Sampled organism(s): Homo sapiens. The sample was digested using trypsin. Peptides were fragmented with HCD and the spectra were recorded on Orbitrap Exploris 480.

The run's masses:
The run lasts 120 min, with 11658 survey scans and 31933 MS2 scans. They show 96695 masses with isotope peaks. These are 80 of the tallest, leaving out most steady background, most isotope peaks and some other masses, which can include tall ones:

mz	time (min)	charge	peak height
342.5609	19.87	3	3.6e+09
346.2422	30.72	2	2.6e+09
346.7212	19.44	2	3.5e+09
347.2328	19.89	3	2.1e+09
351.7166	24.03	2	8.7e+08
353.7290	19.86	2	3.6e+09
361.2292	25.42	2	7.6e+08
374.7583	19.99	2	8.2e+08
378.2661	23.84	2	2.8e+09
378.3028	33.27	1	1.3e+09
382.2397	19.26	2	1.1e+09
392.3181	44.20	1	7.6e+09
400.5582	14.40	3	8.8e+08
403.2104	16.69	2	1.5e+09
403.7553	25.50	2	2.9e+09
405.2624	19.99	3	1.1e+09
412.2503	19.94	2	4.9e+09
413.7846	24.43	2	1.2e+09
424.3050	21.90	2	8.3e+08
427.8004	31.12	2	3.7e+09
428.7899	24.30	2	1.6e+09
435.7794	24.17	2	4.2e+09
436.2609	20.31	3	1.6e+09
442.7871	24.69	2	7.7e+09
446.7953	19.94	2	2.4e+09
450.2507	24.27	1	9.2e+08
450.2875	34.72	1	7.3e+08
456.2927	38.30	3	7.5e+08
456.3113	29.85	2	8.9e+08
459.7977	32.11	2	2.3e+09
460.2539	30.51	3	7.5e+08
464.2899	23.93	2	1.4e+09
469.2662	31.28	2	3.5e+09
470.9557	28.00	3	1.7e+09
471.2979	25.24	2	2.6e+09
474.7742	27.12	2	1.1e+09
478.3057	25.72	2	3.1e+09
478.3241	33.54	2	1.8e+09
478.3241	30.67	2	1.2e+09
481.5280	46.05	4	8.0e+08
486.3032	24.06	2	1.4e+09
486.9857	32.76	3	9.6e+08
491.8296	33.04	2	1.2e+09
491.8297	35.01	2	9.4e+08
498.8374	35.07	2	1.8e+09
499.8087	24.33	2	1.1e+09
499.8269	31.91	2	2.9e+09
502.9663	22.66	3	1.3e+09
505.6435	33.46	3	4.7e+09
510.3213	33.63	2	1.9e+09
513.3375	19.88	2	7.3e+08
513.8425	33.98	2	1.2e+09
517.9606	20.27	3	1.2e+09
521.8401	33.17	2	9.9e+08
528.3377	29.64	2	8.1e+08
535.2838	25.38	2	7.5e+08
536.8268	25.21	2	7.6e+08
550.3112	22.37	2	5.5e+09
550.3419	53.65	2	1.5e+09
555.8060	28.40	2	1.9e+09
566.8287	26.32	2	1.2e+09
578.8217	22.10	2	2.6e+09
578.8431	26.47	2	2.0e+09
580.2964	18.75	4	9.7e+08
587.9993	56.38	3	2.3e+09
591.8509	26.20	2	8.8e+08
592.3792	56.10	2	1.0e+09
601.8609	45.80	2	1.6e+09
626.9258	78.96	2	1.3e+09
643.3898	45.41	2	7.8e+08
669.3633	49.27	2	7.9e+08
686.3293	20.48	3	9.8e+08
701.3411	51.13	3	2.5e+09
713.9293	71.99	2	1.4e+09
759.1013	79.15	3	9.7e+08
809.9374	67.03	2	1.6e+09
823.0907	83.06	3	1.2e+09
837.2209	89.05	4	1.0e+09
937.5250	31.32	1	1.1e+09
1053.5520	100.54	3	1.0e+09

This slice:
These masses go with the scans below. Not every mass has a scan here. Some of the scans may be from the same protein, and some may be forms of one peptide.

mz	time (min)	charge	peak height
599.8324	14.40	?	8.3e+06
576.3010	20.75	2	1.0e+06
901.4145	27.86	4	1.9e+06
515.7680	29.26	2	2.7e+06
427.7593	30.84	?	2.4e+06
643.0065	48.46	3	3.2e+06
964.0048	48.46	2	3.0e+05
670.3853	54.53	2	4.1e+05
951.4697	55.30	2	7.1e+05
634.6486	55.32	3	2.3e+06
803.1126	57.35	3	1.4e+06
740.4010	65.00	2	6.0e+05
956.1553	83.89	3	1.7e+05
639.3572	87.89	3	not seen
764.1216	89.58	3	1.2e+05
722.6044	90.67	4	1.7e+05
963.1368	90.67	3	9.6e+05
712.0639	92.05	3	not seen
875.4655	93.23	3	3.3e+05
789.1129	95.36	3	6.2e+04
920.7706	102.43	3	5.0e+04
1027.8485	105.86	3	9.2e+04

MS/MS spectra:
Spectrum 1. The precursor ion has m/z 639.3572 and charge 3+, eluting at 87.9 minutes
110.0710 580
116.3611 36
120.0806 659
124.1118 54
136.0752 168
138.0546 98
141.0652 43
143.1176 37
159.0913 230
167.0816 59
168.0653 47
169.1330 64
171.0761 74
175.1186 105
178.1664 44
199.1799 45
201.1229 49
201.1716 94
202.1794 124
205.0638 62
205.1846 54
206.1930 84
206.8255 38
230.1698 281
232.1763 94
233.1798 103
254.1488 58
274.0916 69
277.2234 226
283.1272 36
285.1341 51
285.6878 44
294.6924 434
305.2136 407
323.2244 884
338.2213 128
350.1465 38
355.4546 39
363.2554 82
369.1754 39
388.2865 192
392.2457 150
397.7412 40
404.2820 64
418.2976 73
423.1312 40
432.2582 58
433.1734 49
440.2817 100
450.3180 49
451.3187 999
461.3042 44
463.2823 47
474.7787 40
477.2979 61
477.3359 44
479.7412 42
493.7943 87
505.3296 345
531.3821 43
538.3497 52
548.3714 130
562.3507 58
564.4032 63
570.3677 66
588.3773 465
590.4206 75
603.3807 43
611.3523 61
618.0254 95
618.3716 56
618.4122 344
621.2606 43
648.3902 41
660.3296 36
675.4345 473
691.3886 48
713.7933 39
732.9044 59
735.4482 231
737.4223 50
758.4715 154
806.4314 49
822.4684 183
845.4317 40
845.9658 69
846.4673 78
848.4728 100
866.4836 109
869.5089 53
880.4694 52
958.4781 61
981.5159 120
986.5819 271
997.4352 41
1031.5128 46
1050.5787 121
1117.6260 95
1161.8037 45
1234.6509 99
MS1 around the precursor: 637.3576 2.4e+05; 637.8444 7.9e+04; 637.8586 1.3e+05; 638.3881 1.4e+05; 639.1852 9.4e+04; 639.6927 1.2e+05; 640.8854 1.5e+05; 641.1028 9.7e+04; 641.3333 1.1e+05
Marked peaks: 451.3187 y1+ +K(+304.21) | 588.3773 y2+ +H | 294.6924 y2++ | 735.4482 y3+ +F | 866.4836 y4+ +M | 981.5159 y5+ +D | 392.2457 b1+ +(+304.21)-S | 505.3296 b2+ +I | 618.4122 b3+ +I | 675.4345 b4+ +G | 822.4684 b5+ +M(+15.99) | 1050.5787 b7+ +ID | 570.3677 y2-H2O+ | 848.4728 y4-H2O+ | 1234.6509 y8-CH4SO+ | 758.4715 b5-CH4SO+ | 986.5819 b7-CH4SO+ | 1117.6260 b8-CH4SO+ | 477.3359 a2+ | 590.4206 a3+ | 618.0254 precursor-CH4SO+++ | 205.0638 int. GM(+15.99) | 285.1341 int. FH | 433.1734 int. GM(+15.99)ID | 110.0710 imm. H | 120.0806 imm. F | 305.2136 whole tag
Assignment: (+304.21)-SIIGM(+15.99)IDMFHK(+304.21)
Chance of being right: 0.99
Source protein: Protein S100-A7A (S100A7A, Q86SG5) (or a close relative)

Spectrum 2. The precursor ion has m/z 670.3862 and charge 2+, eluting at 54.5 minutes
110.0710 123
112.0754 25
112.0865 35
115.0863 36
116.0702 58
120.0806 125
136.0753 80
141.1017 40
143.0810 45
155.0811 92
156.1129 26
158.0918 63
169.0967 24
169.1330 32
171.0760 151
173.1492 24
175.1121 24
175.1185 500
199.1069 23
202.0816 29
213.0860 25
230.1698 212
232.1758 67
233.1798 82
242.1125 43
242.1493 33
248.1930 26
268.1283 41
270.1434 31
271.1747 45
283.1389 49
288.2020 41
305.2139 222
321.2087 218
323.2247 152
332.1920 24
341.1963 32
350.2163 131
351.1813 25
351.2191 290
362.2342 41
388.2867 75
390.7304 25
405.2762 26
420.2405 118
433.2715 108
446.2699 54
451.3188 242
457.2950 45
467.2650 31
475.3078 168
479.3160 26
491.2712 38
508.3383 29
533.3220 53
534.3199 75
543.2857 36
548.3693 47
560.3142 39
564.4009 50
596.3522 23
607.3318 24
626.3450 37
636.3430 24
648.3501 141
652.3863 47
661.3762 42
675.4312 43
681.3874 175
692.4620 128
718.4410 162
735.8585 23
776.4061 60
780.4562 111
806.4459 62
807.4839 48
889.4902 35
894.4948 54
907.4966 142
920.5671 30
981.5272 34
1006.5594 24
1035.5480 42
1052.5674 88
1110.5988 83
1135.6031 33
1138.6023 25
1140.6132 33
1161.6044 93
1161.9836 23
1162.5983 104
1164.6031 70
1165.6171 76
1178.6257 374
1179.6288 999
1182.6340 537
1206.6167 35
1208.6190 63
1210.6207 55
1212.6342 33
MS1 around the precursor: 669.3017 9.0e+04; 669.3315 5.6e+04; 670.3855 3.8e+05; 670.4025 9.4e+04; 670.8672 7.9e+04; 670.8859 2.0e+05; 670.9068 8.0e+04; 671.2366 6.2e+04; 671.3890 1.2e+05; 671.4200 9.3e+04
Marked peaks: 175.1185 y1+ +R | 288.2020 y2+ +I | 446.2699 y4+ +SA | 560.3142 y5+ +N | 806.4459 y7+ +FV | 907.4966 y8+ +T | 433.2715 b1+ +(+304.21)-Q | 534.3199 b2+ +T | 681.3874 b3+ +F | 780.4562 b4+ +V | 894.4948 b5+ +N | 981.5272 b6+ +S | 1052.5674 b7+ +A | 158.0918 y1-NH3+ | 271.1747 y2-NH3+ | 543.2857 y5-NH3+ | 889.4902 y8-H2O+ | 1035.5480 b7-NH3+ | 405.2762 a1+ | 661.3762 precursor-H2O++ | 112.0865 imm. R-NH3 | 120.0806 imm. F | 305.2139 whole tag
Assignment: (+304.21)-QTFVNSAIR
Chance of being right: 0.99
Source protein: Chitotriosidase-1 (CHIT1, Q13231)

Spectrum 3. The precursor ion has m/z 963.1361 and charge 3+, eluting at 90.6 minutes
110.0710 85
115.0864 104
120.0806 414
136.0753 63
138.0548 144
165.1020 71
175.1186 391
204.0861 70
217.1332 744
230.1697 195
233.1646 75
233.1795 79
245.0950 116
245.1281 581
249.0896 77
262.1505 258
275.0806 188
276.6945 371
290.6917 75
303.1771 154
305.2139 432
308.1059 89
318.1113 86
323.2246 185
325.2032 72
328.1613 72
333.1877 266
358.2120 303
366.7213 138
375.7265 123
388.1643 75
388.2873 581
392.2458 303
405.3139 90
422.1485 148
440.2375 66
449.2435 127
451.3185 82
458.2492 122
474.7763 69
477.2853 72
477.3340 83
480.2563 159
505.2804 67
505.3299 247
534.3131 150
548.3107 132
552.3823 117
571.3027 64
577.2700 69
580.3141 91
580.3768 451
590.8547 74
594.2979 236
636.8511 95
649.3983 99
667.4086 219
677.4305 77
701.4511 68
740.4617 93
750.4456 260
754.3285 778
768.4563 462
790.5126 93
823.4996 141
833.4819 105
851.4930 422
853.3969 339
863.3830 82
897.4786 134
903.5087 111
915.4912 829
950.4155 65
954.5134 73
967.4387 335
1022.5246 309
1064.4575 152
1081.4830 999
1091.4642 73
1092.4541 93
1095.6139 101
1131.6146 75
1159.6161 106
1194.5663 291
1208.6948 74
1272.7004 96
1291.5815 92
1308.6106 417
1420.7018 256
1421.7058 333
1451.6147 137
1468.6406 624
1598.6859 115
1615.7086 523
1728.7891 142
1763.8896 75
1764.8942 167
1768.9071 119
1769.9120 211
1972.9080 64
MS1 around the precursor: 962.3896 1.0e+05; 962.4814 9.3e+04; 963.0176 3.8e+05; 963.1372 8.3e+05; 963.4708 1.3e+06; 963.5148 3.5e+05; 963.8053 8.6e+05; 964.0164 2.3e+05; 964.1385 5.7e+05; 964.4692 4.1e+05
Marked peaks: 175.1186 y1+ +R | 262.1505 y2+ +S | 333.1877 y3+ +A | 480.2563 y4+ +F | 594.2979 y5+ +N | 754.3285 y6+ +C(+57.02) | 853.3969 y7+ +V | 967.4387 y8+ +N | 1081.4830 y9+ +N | 1194.5663 y10+ +I | 1308.6106 y11+ +N | 1468.6406 y12+ +C(+57.02) | 1615.7086 y13+ +F | 1728.7891 y14+ +L | 1972.9080 y16+ +PF | 580.3768 b2+ +K(+304.21)F | 290.6917 b2++ | 667.4086 b3+ +S | 768.4563 b4+ +T | 915.4912 b5+ +M(+15.99) | 458.2492 b5++ | 1159.6161 b7+ +PF | 580.3141 b7++ | 1272.7004 b8+ +L | 636.8511 b8++ | 577.2700 y5-NH3+ | 950.4155 y8-NH3+ | 1064.4575 y9-NH3+ | 1291.5815 y11-NH3+ | 1451.6147 y12-NH3+ | 1598.6859 y13-NH3+ | 649.3983 b3-H2O+ | 325.2032 b3-H2O++ | 750.4456 b4-H2O+ | 375.7265 b4-H2O++ | 851.4930 b5-CH4SO+ | 897.4786 b5-H2O+ | 449.2435 b5-H2O++ | 1095.6139 b7-CH4SO+ | 571.3027 b7-H2O++ | 1208.6948 b8-CH4SO+ | 405.3139 a1+ | 552.3823 a2+ | 740.4617 a4+ | 1131.6146 a7+ | 217.1332 int. PF-CO | 245.0950 int. M(+15.99)P | 245.1281 int. PF | 249.0896 int. TM(+15.99) | 275.0806 int. C(+57.02)N | 308.1059 int. FC(+57.02) | 328.1613 int. NNV | 358.2120 int. PFL | 388.1643 int. C(+57.02)NI | 422.1485 int. FC(+57.02)N | 505.2804 int. PFLF | 120.0806 imm. F | 305.2139 whole tag
Assignment: K(+304.21)FSTM(+15.99)PFLFC(+57.02)NINNVC(+57.02)NFASR
Chance of being right: 0.85
Next best: (+304.21)-KFSTM(+15.99)PFLFC(+57.02)NINNVC(+57.02)NFASR, probability 0.15
The site of the modification is ambiguous.
Source protein: Collagen alpha-1(IV) chain (COL4A1, P02462)

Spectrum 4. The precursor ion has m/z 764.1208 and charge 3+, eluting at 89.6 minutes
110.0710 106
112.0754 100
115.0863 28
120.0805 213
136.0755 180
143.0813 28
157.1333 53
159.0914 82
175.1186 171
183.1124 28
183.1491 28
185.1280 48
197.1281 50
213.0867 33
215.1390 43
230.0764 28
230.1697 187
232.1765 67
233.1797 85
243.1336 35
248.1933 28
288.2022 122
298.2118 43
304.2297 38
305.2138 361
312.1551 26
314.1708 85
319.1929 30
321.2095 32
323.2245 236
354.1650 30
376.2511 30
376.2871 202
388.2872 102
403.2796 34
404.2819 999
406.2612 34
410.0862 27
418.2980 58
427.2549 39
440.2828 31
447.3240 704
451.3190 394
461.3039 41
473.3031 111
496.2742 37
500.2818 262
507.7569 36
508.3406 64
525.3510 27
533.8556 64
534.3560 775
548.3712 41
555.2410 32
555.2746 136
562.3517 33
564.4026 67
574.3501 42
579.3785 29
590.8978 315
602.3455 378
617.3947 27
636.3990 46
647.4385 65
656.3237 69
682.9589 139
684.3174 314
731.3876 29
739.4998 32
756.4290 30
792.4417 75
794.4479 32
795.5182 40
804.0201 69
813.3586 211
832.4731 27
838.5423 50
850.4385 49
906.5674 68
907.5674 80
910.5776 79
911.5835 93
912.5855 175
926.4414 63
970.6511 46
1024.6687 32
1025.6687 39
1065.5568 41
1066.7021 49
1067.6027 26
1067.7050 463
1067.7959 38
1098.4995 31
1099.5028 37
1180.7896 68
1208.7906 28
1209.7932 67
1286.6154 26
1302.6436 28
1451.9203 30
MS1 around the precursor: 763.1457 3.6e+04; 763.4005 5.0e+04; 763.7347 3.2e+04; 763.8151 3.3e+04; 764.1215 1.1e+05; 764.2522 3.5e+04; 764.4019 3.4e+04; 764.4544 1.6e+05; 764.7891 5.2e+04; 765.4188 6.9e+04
Marked peaks: 451.3190 y1+ +K(+304.21) | 970.6511 y3+ +SK(+304.21) | 1067.7050 y4+ +P | 534.3560 y4++ | 1180.7896 y5+ +I | 590.8978 y5++ | 647.4385 y6++ +I | 682.9589 y7++ +A | 739.4998 y8++ +I | 804.0201 y9++ +E | 404.2819 b1+ +(+304.21)-V | 555.2746 b2+ +C(+47.98) | 684.3174 b3+ +E | 813.3586 b4+ +E | 926.4414 b5+ +I | 525.3510 y4-H2O++ | 376.2871 a1+ | 656.3237 a3+ | 157.1333 int. IA-CO | 185.1280 int. IA | 215.1390 int. EI-CO | 243.1336 int. EI | 298.2118 int. IAI | 314.1708 int. EIA | 410.0862 int. C(+47.98)EE | 427.2549 int. EIAI | 617.3947 int. PSK(+304.21) | 305.2138 whole tag
Assignment: (+304.21)-VC(+47.98)EEIAIIPSK(+304.21)K(+304.21)
Chance of being right: 0.90
Source protein: Small ribosomal subunit protein eS17 (RPS17, P08708)

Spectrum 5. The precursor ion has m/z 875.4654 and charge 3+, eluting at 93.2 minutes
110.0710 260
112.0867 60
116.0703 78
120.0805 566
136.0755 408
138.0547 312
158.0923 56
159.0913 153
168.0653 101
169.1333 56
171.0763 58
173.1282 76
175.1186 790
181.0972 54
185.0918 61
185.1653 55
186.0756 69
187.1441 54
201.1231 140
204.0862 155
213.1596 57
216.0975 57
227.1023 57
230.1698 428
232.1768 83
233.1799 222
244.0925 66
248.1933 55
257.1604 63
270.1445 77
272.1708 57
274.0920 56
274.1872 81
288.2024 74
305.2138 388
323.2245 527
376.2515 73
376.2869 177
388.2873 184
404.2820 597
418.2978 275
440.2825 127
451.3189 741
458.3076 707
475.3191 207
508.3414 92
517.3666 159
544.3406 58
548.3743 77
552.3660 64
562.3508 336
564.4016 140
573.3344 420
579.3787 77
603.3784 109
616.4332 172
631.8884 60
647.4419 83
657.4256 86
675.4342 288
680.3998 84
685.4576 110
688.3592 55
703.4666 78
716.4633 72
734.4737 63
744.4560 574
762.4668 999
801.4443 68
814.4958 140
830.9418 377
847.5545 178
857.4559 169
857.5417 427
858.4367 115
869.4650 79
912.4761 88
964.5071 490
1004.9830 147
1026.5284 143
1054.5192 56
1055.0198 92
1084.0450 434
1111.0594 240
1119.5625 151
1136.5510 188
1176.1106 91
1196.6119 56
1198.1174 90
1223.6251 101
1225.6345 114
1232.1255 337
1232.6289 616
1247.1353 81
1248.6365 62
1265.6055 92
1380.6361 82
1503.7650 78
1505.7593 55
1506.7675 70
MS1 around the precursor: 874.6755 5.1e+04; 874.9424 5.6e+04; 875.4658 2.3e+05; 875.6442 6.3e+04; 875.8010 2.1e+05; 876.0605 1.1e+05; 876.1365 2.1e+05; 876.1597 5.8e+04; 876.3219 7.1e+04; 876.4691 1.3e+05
Marked peaks: 175.1186 y1+ +R | 274.1872 y2+ +V | 458.3076 y4+ +AL | 573.3344 y5+ +D | 688.3592 y6+ +D | 801.4443 y7+ +L | 964.5071 y8+ +Y | 1136.5510 y10+ +GN(+0.98) | 1265.6055 y11+ +E | 1380.6361 y12+ +D | 1004.9830 y19++ | 1054.5192 y20++ +V | 1111.0594 y21++ +L | 404.2820 b1+ +(+304.21)-V | 517.3666 b2+ +L | 616.4332 b3+ +V | 703.4666 b4+ +S | 680.3998 b11++ | 830.9418 b14++ +EGN(+0.98) | 912.4761 b15++ +Y | 1026.5284 b17++ +LD | 1084.0450 b18++ +D | 1119.5625 b19++ +A | 1176.1106 b20++ +L | 1225.6345 b21++ +V | 158.0923 y1-NH3+ | 257.1604 y2-NH3+ | 685.4576 b4-H2O+ | 376.2869 a1+ | 869.4650 precursor-H2O+++ | 216.0975 int. SAG | 112.0867 imm. R-NH3 | 136.0755 imm. Y | 305.2138 whole tag | 1055.0198 y20++ iso1
Assignment: (+304.21)-VLVSLSAGGRDEGN(+0.98)YLDDALVR
Chance of being right: 0.99
Source protein: Annexin A4 (ANXA4, P09525)

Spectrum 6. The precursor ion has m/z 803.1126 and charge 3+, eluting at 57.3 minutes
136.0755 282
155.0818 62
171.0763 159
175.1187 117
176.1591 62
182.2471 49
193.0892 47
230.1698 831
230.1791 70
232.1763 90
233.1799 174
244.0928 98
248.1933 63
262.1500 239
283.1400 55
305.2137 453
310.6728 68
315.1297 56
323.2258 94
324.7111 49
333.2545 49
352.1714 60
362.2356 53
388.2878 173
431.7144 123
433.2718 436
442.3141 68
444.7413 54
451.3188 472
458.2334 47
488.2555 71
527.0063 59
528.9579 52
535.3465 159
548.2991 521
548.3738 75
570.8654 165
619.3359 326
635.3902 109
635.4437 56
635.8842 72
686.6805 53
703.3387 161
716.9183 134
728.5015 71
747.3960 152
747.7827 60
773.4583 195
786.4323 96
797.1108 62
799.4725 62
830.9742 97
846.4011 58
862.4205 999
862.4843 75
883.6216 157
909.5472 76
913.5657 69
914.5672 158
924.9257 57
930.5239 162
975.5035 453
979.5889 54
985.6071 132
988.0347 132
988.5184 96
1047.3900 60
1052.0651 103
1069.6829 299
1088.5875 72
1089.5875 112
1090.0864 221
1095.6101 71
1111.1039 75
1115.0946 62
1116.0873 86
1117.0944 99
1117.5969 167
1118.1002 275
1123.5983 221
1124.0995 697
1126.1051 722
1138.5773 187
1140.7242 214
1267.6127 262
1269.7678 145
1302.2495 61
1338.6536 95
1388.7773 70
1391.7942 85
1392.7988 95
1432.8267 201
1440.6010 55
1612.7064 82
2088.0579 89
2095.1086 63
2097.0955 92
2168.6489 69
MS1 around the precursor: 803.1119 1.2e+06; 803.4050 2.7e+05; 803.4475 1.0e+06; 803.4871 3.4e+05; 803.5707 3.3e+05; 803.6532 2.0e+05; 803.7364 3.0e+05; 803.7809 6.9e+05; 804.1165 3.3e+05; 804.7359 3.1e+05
Marked peaks: 451.3188 y1+ +K(+304.21) | 883.6216 y2+ +K(+304.21) | 442.3141 y2++ | 1069.6829 y4+ +GE | 535.3465 y4++ | 1140.7242 y5+ +A | 570.8654 y5++ | 1269.7678 y6+ +E | 635.3902 y6++ | 1432.8267 y7+ +Y | 716.9183 y7++ | 773.4583 y8++ +L | 830.9742 y9++ +D | 930.5239 y11++ +AQ | 988.0347 y12++ +D | 433.2718 b1+ +(+304.21)-Q | 548.2991 b2+ +D | 619.3359 b3+ +A | 747.3960 b4+ +Q | 862.4205 b5+ +D | 975.5035 b6+ +L | 1138.5773 b7+ +Y | 1267.6127 b8+ +E | 1338.6536 b9+ +A | 797.1108 precursor-H2O+++ | 244.0928 int. QD | 315.1297 int. DAQ | 136.0755 imm. Y | 305.2137 whole tag
Assignment: (+304.21)-QDAQDLYEAGEK(+304.21)K(+304.21)
Chance of being right: 0.99
Source protein: Annexin A4 (ANXA4, P09525)

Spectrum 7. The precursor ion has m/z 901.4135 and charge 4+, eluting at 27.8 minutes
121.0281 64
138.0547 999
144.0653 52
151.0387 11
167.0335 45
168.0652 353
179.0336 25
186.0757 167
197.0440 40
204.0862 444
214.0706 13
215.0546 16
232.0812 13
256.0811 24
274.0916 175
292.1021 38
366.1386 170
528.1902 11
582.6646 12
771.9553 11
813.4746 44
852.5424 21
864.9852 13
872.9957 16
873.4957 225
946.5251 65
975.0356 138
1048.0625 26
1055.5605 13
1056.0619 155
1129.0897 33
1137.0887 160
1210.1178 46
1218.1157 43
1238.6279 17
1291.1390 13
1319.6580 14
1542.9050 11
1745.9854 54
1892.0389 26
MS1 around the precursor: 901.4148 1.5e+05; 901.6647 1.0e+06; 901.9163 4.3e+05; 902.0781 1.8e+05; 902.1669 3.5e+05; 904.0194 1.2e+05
Marked peaks: nothing assigned
Assignment: unknown

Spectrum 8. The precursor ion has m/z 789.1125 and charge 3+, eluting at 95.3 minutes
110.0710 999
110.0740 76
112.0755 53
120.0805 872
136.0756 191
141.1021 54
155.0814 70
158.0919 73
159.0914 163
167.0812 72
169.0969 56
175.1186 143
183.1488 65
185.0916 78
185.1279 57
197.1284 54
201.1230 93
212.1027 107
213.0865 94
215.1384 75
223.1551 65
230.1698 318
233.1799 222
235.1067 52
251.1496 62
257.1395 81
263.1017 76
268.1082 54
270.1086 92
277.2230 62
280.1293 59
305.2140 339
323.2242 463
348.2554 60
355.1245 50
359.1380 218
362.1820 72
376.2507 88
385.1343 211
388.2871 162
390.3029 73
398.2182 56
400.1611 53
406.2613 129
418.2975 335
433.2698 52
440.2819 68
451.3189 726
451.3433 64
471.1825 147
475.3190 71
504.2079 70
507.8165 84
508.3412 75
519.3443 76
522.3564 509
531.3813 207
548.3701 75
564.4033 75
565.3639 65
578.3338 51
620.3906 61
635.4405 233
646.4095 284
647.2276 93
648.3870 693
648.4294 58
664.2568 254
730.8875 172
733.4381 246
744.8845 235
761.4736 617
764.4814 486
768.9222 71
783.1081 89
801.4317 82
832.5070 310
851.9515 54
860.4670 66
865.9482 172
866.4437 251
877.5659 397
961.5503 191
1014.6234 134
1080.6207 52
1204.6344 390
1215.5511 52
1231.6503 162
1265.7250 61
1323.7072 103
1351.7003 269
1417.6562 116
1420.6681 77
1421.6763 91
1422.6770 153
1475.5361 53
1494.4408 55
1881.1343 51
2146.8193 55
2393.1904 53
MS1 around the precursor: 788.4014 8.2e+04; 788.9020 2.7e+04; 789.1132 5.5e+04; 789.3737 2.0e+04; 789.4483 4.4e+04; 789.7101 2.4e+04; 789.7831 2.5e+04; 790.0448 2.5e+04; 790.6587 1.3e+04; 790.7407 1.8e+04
Marked peaks: 451.3189 y1+ +K(+304.21) | 522.3564 y2+ +A | 635.4405 y3+ +I | 764.4814 y4+ +E | 877.5659 y5+ +L | 1014.6234 y6+ +H | 507.8165 y6++ | 860.4670 y12++ | 418.2975 b1+ +(+304.21)-L | 531.3813 b2+ +L | 646.4095 b3+ +D | 733.4381 b4+ +S | 832.5070 b5+ +V | 961.5503 b6+ +E | 1204.6344 b8+ +QD | 1351.7003 b9+ +F | 744.8845 b10++ +H | 801.4317 b11++ +L | 865.9482 b12++ +E | 851.9515 y12-NH3++ | 390.3029 a1+ | 1323.7072 a9+ | 783.1081 precursor-H2O+++ | 185.1279 int. IA | 223.1551 int. HL-CO | 235.1067 int. DF-CO | 251.1496 int. HL | 263.1017 int. DF | 398.2182 int. FHL | 400.1611 int. DFH | 110.0710 imm. H | 120.0805 imm. F | 305.2140 whole tag | 866.4437 b12++ iso1
Assignment: (+304.21)-LLDSVEQDFHLEIAK(+304.21)
Chance of being right: 0.99
Source protein: Twinfilin-2 (TWF2, Q6IBS0)

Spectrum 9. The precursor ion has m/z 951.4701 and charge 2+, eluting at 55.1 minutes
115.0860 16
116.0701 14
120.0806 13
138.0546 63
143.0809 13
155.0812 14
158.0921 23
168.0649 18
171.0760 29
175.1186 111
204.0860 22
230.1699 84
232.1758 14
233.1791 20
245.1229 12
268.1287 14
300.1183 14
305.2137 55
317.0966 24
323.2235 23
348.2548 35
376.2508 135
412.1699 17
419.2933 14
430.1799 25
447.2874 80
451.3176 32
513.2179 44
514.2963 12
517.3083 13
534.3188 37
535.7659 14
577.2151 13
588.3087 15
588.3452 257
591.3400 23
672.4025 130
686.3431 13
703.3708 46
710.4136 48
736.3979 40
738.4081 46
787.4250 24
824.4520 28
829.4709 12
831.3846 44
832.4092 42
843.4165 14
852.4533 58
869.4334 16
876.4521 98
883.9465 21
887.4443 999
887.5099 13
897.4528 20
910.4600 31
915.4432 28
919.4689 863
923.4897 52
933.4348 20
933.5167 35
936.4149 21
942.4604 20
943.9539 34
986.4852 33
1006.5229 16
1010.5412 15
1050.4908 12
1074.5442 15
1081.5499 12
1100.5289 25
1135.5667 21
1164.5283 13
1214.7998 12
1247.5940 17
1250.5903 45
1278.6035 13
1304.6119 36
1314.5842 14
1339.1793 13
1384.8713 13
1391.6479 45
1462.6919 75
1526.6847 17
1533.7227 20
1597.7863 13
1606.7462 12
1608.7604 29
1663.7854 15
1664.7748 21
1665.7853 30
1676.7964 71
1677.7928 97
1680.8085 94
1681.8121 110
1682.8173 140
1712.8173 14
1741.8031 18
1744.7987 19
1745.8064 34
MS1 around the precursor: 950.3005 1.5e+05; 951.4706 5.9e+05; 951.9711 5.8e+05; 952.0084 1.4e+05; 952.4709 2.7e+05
Marked peaks: 175.1186 y1+ +R | 517.3083 y4+ +QTL | 588.3452 y5+ +A | 703.3708 y6+ +D | 832.4092 y7+ +E | 1050.4908 y9+ +AM(+15.99) | 1164.5283 y10+ +N | 1526.6847 y14+ | 376.2508 b1+ +(+304.21)-A | 447.2874 b2+ +A | 534.3188 b3+ +S | 591.3400 b4+ +G | 738.4081 b5+ +F | 852.4533 b6+ +N | 923.4897 b7+ +A | 1314.5842 b10+ +M(+15.99)ED | 158.0921 y1-NH3+ | 686.3431 y6-NH3+ | 986.4852 y9-CH4SO+ | 1100.5289 y10-CH4SO+ | 1247.5940 y11-CH4SO+ | 1304.6119 y12-CH4SO+ | 1391.6479 y13-CH4SO+ | 1462.6919 y14-CH4SO+ | 1006.5229 b8-CH4SO+ | 1135.5667 b9-CH4SO+ | 1250.5903 b10-CH4SO+ | 348.2548 a1+ | 419.2933 a2+ | 710.4136 a5+ | 824.4520 a6+ | 919.4689 precursor-CH4SO++ | 942.4604 precursor-H2O++ | 120.0806 imm. F | 305.2137 whole tag
Assignment: (+304.21)-AASGFNAM(+15.99)EDAQTLR
Chance of being right: 0.99
Source protein: Annexin A4 (ANXA4, P09525)

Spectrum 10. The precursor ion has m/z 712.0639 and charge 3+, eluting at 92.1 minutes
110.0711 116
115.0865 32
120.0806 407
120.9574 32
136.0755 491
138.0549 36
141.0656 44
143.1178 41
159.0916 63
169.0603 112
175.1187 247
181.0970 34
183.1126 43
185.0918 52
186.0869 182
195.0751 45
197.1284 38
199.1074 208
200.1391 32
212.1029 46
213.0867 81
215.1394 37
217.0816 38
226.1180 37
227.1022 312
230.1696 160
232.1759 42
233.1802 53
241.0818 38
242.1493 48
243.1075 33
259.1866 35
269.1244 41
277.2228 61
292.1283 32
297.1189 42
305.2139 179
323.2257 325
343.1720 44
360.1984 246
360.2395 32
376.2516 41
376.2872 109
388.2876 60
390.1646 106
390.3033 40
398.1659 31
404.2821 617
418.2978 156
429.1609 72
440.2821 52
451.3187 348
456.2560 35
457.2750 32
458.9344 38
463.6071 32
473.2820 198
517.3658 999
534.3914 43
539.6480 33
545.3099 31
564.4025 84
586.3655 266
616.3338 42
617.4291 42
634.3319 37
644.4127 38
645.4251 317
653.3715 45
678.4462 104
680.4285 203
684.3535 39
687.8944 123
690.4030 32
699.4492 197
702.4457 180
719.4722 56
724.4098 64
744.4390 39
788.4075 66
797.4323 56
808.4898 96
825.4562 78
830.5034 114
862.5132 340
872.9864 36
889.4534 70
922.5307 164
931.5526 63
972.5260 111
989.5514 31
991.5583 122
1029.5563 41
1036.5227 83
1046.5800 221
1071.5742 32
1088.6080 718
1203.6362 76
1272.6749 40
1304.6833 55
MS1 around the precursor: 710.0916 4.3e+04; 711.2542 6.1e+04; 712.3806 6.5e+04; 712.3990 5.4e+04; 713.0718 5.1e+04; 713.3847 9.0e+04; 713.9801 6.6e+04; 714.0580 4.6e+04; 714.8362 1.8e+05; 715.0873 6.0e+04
Marked peaks: 175.1187 y1+ +R | 360.1984 y3+ +GQ | 473.2820 y4+ +L | 586.3655 y5+ +L | 699.4492 y6+ +L | 862.5132 y7+ +Y | 991.5583 y8+ +E | 1088.6080 y9+ +P | 1203.6362 y10+ +D | 1304.6833 y11+ +T | 404.2821 b1+ +(+304.21)-V | 517.3658 b2+ +I | 645.4251 b3+ +Q | 702.4457 b4+ +G | 830.5034 b5+ +Q | 931.5526 b6+ +T | 1046.5800 b7+ +D | 1272.6749 b9+ +PE | 343.1720 y3-NH3+ | 456.2560 y4-NH3+ | 1071.5742 y9-NH3+ | 1029.5563 b7-NH3+ | 376.2872 a1+ | 617.4291 a3+ | 185.0918 int. DP-CO | 186.0869 int. QG | 199.1074 int. PE-CO | 213.0867 int. DP | 217.0816 int. TD | 227.1022 int. PE | 242.1493 int. IQ | 390.1646 int. PEY | 616.3338 int. PEYLL | 136.0755 imm. Y | 305.2139 whole tag
Assignment: (+304.21)-VIQGQTDPEYLLLGQR
Chance of being right: 0.99
Source protein: Spectrin beta chain, erythrocytic (SPTB, P11277)

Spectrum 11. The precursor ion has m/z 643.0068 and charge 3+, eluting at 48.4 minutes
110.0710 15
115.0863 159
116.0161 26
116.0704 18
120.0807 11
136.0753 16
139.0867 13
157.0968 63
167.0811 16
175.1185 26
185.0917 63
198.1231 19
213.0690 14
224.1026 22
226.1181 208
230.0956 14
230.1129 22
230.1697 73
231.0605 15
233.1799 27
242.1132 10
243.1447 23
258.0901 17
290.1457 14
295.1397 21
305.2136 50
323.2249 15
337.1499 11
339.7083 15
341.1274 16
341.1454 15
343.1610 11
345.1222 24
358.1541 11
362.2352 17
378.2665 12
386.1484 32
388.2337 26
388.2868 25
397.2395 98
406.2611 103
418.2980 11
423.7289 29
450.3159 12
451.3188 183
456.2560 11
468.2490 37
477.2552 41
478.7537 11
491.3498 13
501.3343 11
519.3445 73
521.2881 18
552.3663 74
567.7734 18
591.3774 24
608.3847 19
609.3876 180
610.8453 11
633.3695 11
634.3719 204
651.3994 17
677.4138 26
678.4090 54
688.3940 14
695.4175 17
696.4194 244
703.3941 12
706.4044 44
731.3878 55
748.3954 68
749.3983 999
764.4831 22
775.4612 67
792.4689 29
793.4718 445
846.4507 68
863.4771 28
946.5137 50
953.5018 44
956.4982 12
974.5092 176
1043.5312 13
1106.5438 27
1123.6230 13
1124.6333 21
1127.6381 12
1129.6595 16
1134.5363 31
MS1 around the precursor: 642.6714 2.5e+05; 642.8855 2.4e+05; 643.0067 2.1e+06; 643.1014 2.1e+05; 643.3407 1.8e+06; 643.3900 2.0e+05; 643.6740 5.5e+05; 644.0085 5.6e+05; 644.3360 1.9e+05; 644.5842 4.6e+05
Marked peaks: 451.3188 y1+ +K(+304.21) | 552.3663 y2+ +T | 609.3876 y3+ +G | 696.4194 y4+ +S | 793.4718 y5+ +P | 397.2395 y5++ | 953.5018 y6+ +C(+57.02) | 477.2552 y6++ | 406.2611 b1+ +(+304.21)-T | 519.3445 b2+ +I | 634.3719 b3+ +D | 749.3983 b4+ +D | 846.4507 b5+ +P | 974.5092 b6+ +Q | 1134.5363 b7+ +C(+57.02) | 591.3774 y3-H2O+ | 678.4090 y4-H2O+ | 339.7083 y4-H2O++ | 775.4612 y5-H2O+ | 388.2337 y5-H2O++ | 468.2490 y6-H2O++ | 501.3343 b2-H2O+ | 731.3878 b4-H2O+ | 956.4982 b6-H2O+ | 378.2665 a1+ | 491.3498 a2+ | 946.5137 a6+ | 1106.5438 a7+ | 157.0968 int. PS-CO | 167.0811 int. PS-H2O | 185.0917 int. PS | 198.1231 int. PQ-CO | 224.1026 int. PSG-H2O | 226.1181 int. PQ | 230.0956 int. C(+57.02)P-CO | 231.0605 int. DD | 242.1132 int. PSG | 258.0901 int. C(+57.02)P | 341.1454 int. DPQ | 343.1610 int. PSGT | 345.1222 int. C(+57.02)PS | 386.1484 int. PQC(+57.02) | 305.2136 whole tag
Assignment: (+304.21)-TIDDPQC(+57.02)PSGTK(+304.21)
Chance of being right: 0.99
Source protein: Collagen alpha-1(IV) chain (COL4A1, P02462)

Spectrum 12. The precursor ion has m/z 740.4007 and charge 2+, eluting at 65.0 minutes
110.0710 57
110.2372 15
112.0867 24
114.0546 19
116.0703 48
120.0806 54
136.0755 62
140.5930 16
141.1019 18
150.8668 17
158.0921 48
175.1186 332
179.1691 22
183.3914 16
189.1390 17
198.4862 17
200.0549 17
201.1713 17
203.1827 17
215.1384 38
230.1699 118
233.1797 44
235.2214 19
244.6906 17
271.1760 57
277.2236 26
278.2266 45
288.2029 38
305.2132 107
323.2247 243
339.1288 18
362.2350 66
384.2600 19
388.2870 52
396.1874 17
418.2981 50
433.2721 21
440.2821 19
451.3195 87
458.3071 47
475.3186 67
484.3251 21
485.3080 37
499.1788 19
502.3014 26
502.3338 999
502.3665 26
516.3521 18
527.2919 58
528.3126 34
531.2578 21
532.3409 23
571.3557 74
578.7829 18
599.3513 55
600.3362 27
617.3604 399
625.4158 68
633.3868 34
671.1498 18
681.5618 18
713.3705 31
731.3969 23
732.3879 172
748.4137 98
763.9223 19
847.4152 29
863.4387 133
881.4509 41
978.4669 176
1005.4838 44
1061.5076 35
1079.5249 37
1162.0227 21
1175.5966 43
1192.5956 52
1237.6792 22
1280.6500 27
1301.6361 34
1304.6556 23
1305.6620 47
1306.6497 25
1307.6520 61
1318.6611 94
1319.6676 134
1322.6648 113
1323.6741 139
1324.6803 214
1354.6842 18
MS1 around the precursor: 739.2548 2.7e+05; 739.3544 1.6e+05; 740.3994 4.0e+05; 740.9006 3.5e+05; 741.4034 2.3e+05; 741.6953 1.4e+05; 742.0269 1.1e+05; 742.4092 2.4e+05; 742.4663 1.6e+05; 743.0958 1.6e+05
Marked peaks: 175.1186 y1+ +R | 288.2029 y2+ +I | 502.3338 y4+ +TL | 617.3604 y5+ +N(+0.98) | 732.3879 y6+ +D | 847.4152 y7+ +D | 1005.4838 y9+ +GT | 362.2350 b1+ +(+304.21)-G | 475.3186 b2+ +L | 532.3409 b3+ +G | 633.3868 b4+ +T | 748.4137 b5+ +D | 863.4387 b6+ +D | 978.4669 b7+ +N(+0.98) | 1079.5249 b8+ +T | 1192.5956 b9+ +L | 158.0921 y1-NH3+ | 271.1760 y2-NH3+ | 384.2600 y3-NH3+ | 484.3251 y4-H2O+ | 485.3080 y4-NH3+ | 599.3513 y5-H2O+ | 600.3362 y5-NH3+ | 1061.5076 b8-H2O+ | 731.3969 precursor-H2O++ | 215.1384 int. TL | 112.0867 imm. R-NH3 | 305.2132 whole tag
Assignment: (+304.21)-GLGTDDN(+0.98)TLIR
Chance of being right: 0.99
Source protein: Annexin A4 (ANXA4, P09525)

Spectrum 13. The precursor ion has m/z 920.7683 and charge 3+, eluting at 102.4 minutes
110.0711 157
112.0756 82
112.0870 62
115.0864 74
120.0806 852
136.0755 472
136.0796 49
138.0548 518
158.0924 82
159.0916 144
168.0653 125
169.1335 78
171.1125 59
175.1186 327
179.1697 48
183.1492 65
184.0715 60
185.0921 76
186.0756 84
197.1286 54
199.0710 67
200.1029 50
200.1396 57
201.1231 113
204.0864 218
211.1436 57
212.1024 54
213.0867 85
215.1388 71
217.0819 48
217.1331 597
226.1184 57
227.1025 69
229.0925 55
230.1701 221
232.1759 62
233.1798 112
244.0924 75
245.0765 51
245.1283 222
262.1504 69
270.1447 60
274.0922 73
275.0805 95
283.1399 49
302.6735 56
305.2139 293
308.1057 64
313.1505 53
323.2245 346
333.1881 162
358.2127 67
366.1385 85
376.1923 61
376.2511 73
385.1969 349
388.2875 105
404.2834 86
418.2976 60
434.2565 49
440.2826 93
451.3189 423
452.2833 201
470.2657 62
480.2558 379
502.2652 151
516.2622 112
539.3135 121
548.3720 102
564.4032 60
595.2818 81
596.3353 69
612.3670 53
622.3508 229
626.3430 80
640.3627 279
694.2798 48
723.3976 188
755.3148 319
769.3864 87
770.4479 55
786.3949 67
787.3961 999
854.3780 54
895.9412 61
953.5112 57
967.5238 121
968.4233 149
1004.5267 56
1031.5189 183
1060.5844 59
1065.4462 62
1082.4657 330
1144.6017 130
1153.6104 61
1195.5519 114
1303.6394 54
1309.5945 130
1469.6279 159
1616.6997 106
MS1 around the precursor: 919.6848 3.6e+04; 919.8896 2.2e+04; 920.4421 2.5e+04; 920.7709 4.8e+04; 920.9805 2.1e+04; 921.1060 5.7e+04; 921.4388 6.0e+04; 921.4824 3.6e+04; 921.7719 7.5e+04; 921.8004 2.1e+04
Relative to scan 3, the neutral mass is about 127.10 Da lighter. Shared peaks include that scan's y1+, y2+, y3+ and y4+.
Marked peaks: 175.1186 y1+ +R | 262.1504 y2+ +S | 333.1881 y3+ +A | 480.2558 y4+ +F | 595.2818 y5+ +N(+0.98) | 755.3148 y6+ +C(+57.02) | 854.3780 y7+ +V | 968.4233 y8+ +N | 1082.4657 y9+ +N | 1195.5519 y10+ +I | 1309.5945 y11+ +N | 1469.6279 y12+ +C(+57.02) | 1616.6997 y13+ +F | 452.2833 b1+ +(+304.21)-F | 539.3135 b2+ +S | 640.3627 b3+ +T | 787.3961 b4+ +M(+15.99) | 1031.5189 b6+ +PF | 1144.6017 b7+ +L | 158.0924 y1-NH3+ | 1065.4462 y9-NH3+ | 622.3508 b3-H2O+ | 723.3976 b4-CH4SO+ | 769.3864 b4-H2O+ | 967.5238 b6-CH4SO+ | 612.3670 a3+ | 217.1331 int. PF-CO | 229.0925 int. NN | 245.1283 int. PF | 275.0805 int. C(+57.02)N | 308.1057 int. FC(+57.02) | 358.2127 int. PFL | 112.0870 imm. R-NH3 | 120.0806 imm. F | 305.2139 whole tag
Assignment: (+304.21)-FSTM(+15.99)PFLFC(+57.02)NINNVC(+57.02)N(+0.98)FASR
Chance of being right: 0.99
Source protein: Collagen alpha-1(IV) chain (COL4A1, P02462)

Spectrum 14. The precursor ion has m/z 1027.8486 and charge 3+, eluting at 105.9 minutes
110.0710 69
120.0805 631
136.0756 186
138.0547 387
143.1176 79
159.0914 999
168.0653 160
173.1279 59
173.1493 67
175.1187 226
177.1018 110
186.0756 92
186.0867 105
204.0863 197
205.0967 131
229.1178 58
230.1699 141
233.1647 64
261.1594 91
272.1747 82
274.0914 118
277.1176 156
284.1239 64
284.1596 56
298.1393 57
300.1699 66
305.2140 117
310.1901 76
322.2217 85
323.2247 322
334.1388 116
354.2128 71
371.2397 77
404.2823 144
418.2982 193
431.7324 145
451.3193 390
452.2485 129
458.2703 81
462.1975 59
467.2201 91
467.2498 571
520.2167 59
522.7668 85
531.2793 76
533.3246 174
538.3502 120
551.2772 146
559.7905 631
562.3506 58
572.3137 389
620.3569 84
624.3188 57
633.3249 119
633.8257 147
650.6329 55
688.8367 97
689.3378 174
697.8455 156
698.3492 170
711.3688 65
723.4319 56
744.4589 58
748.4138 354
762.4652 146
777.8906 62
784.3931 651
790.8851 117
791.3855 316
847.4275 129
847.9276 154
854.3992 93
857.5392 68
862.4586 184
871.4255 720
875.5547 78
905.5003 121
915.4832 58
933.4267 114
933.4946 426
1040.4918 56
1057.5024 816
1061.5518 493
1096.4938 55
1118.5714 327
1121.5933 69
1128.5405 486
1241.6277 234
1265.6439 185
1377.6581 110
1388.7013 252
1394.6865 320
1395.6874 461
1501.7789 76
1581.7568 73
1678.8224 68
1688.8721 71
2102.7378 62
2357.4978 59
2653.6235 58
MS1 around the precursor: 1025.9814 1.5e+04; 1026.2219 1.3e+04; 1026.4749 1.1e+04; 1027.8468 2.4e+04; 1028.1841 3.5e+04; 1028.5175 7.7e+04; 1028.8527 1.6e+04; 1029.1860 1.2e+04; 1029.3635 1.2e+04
Marked peaks: 175.1187 y1+ +R | 371.2397 y3+ +PV | 458.2703 y4+ +S | 572.3137 y5+ +N | 784.3931 y7+ +PD | 871.4255 y8+ +S | 1057.5024 y9+ +W | 1128.5405 y10+ +A | 1241.6277 y11+ +L | 1388.7013 y12+ +F | 1501.7789 y13+ +L | 418.2982 b1+ +(+304.21)-L | 533.3246 b2+ +D | 620.3569 b3+ +S | 748.4138 b4+ +Q | 862.4586 b5+ +N | 933.4946 b6+ +A | 1061.5518 b7+ +Q | 1118.5714 b8+ +G | 1265.6439 b9+ +F | 1394.6865 b10+ +E | 354.2128 y3-NH3+ | 854.3992 y8-NH3+ | 915.4832 b6-H2O+ | 1377.6581 b10-NH3+ | 905.5003 a6+ | 177.1018 int. GF-CO | 186.0867 int. NA | 205.0967 int. GF | 233.1647 int. LF-CO | 261.1594 int. LF | 272.1747 int. WL-CO | 277.1176 int. FE | 284.1596 int. SPV | 300.1699 int. WL | 334.1388 int. GFE | 462.1975 int. QGFE | 520.2167 int. GFEW | 120.0805 imm. F | 159.0914 imm. W | 305.2140 whole tag | 1395.6874 b10+ iso1
Assignment: (+304.21)-LDSQNAQGFEWLFLAWSPDNSPVR
Chance of being right: 0.99
Source protein: Twinfilin-2 (TWF2, Q6IBS0)

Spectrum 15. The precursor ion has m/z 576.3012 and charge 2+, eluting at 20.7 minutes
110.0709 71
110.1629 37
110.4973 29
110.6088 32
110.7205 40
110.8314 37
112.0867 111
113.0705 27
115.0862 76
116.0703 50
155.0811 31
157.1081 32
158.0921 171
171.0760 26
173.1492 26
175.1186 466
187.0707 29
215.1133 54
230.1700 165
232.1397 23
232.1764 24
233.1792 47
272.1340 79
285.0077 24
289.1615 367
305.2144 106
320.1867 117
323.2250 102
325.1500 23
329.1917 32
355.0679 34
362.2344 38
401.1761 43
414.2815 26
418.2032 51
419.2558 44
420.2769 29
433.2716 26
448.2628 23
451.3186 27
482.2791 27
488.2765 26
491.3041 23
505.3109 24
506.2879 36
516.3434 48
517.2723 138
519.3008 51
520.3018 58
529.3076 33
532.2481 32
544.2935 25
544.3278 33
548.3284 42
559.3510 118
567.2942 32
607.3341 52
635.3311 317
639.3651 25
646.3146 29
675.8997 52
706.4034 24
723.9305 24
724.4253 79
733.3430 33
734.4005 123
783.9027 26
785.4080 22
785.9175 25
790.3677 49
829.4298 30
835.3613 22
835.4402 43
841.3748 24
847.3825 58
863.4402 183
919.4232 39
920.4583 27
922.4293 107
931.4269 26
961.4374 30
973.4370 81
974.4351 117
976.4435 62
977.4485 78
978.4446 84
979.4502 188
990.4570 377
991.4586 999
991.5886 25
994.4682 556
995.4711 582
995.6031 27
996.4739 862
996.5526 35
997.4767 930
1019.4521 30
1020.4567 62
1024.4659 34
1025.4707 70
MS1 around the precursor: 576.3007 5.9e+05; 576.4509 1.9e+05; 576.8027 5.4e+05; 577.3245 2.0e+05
Marked peaks: 175.1186 y1+ +R | 232.1397 y2+ +G | 289.1615 y3+ +G | 418.2032 y4+ +E | 517.2723 y5+ +V | 646.3146 y6+ +E | 733.3430 y7+ +S | 790.3677 y8+ +G | 362.2344 b1+ +(+304.21)-G | 419.2558 b2+ +G | 506.2879 b3+ +S | 635.3311 b4+ +E | 734.4005 b5+ +V | 863.4402 b6+ +E | 920.4583 b7+ +G | 157.1081 y1-H2O+ | 158.0921 y1-NH3+ | 215.1133 y2-NH3+ | 272.1340 y3-NH3+ | 401.1761 y4-NH3+ | 488.2765 b3-H2O+ | 607.3341 a4+ | 706.4034 a5+ | 835.4402 a6+ | 567.2942 precursor-H2O++ | 112.0867 imm. R-NH3 | 305.2144 whole tag
Assignment: (+304.21)-GGSEVEGGR
Chance of being right: 0.99
Source protein: CLIP-associating protein 1 (CLASP1, Q7Z460)

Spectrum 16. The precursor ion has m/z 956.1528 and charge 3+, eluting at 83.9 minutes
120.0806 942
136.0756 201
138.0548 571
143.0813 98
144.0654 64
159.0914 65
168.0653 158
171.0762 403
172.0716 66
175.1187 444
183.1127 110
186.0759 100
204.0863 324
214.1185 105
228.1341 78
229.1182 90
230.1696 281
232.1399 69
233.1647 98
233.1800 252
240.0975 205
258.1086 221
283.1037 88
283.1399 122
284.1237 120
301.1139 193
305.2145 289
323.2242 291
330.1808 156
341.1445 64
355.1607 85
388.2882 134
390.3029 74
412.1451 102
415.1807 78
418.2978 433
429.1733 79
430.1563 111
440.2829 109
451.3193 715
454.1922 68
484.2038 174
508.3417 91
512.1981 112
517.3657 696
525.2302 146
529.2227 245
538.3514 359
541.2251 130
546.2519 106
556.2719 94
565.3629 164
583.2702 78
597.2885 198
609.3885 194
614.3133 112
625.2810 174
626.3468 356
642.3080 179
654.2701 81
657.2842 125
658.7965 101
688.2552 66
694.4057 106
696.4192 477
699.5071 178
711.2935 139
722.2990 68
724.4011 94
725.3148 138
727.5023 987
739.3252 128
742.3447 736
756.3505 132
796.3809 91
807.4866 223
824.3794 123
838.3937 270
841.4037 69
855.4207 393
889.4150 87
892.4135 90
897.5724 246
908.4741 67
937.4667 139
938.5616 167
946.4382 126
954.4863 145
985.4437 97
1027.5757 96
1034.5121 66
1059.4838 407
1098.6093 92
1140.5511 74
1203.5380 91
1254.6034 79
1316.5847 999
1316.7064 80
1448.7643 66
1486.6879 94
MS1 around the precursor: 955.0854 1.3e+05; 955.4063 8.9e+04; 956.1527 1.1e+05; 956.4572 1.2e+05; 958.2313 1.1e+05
Marked peaks: 175.1187 y1+ +R | 742.3447 y7+ | 889.4150 y8+ +F | 946.4382 y9+ +G | 1059.4838 y10+ +P(+15.99) | 1203.5380 y12+ +GS | 1316.5847 y13+ +P(+15.99) | 658.7965 y13++ | 1486.6879 y15+ +GL | 985.4437 y20++ | 418.2978 b1+ +(+304.21)-I | 517.3657 b2+ +V | 727.5023 b4+ +PL | 897.5724 b6+ +P(+15.99)G | 725.3148 y7-NH3+ | 390.3029 a1+ | 699.5071 a4+ | 240.0975 int. GAE-H2O | 258.1086 int. GAE | 283.1399 int. GPQ | 284.1237 int. P(+15.99)GP(+15.99) | 301.1139 int. QGD | 341.1445 int. GP(+15.99)P(+15.99)G | 355.1607 int. P(+15.99)P(+15.99)GA | 454.1922 int. P(+15.99)GP(+15.99)P(+15.99)G | 484.2038 int. P(+15.99)P(+15.99)GAE | 525.2302 int. P(+15.99)GP(+15.99)P(+15.99)GA | 541.2251 int. P(+15.99)P(+15.99)GAEG | 120.0806 imm. F | 305.2145 whole tag
Assignment: (+304.21)-IVPLP(+15.99)GP(+15.99)P(+15.99)GAEGLP(+15.99)GSP(+15.99)GFP(+15.99)GPQGDR
Chance of being right: 0.35
Source protein: Collagen alpha-1(IV) chain (COL4A1, P02462), if the peptide is right

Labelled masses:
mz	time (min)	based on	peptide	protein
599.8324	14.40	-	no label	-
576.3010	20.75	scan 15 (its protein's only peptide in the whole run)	(+304.21)-GGSEVEGGR	CLASP1 (rests on one peptide)
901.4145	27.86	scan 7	no label	-
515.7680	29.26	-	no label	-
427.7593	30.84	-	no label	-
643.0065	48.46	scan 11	(+304.21)-TIDDPQC(+57.02)PSGTK(+304.21)	COL4A1
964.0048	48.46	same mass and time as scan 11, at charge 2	(+304.21)-TIDDPQC(+57.02)PSGTK(+304.21)	COL4A1
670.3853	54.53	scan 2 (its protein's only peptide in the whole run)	(+304.21)-QTFVNSAIR	CHIT1 (rests on one peptide)
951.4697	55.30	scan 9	(+304.21)-AASGFNAM(+15.99)EDAQTLR	ANXA4
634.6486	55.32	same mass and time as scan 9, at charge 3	(+304.21)-AASGFNAM(+15.99)EDAQTLR	ANXA4
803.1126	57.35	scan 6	(+304.21)-QDAQDLYEAGEK(+304.21)K(+304.21)	ANXA4
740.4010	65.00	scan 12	(+304.21)-GLGTDDN(+0.98)TLIR	ANXA4
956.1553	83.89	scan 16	(+304.21)-IVPLP(+15.99)GP(+15.99)P(+15.99)GAEGLP(+15.99)GSP(+15.99)GFP(+15.99)GPQGDR (only a guess)	COL4A1, if the peptide is right
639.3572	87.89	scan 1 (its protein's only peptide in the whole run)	(+304.21)-SIIGM(+15.99)IDMFHK(+304.21)	S100A7A (or a close relative) (rests on one peptide)
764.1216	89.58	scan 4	(+304.21)-VC(+47.98)EEIAIIPSK(+304.21)K(+304.21)	RPS17
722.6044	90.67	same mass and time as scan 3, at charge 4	K(+304.21)FSTM(+15.99)PFLFC(+57.02)NINNVC(+57.02)NFASR (site uncertain)	COL4A1
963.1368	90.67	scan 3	K(+304.21)FSTM(+15.99)PFLFC(+57.02)NINNVC(+57.02)NFASR (site uncertain)	COL4A1
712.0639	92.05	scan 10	(+304.21)-VIQGQTDPEYLLLGQR	SPTB
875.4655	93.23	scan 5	(+304.21)-VLVSLSAGGRDEGN(+0.98)YLDDALVR	ANXA4
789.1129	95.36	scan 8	(+304.21)-LLDSVEQDFHLEIAK(+304.21)	TWF2
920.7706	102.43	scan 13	(+304.21)-FSTM(+15.99)PFLFC(+57.02)NINNVC(+57.02)N(+0.98)FASR	COL4A1
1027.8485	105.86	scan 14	(+304.21)-LDSQNAQGFEWLFLAWSPDNSPVR	TWF2

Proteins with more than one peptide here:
- Scans 3, 11 and 13: 3 peptides of Collagen alpha-1(IV) chain (COL4A1, P02462). These scans cover residues 1454-1465 and 1496-1516 of its 1669 residues. Scan 16 may belong here too.
- Scans 5, 6, 9 and 12: 4 peptides of Annexin A4 (ANXA4, P09525). These scans cover residues 10-24, 151-185 and 260-270 of its 319 residues.
- Scans 8 and 14: 2 peptides of Twinfilin-2 (TWF2, Q6IBS0). These scans cover residues 73-96 and 279-293 of its 349 residues.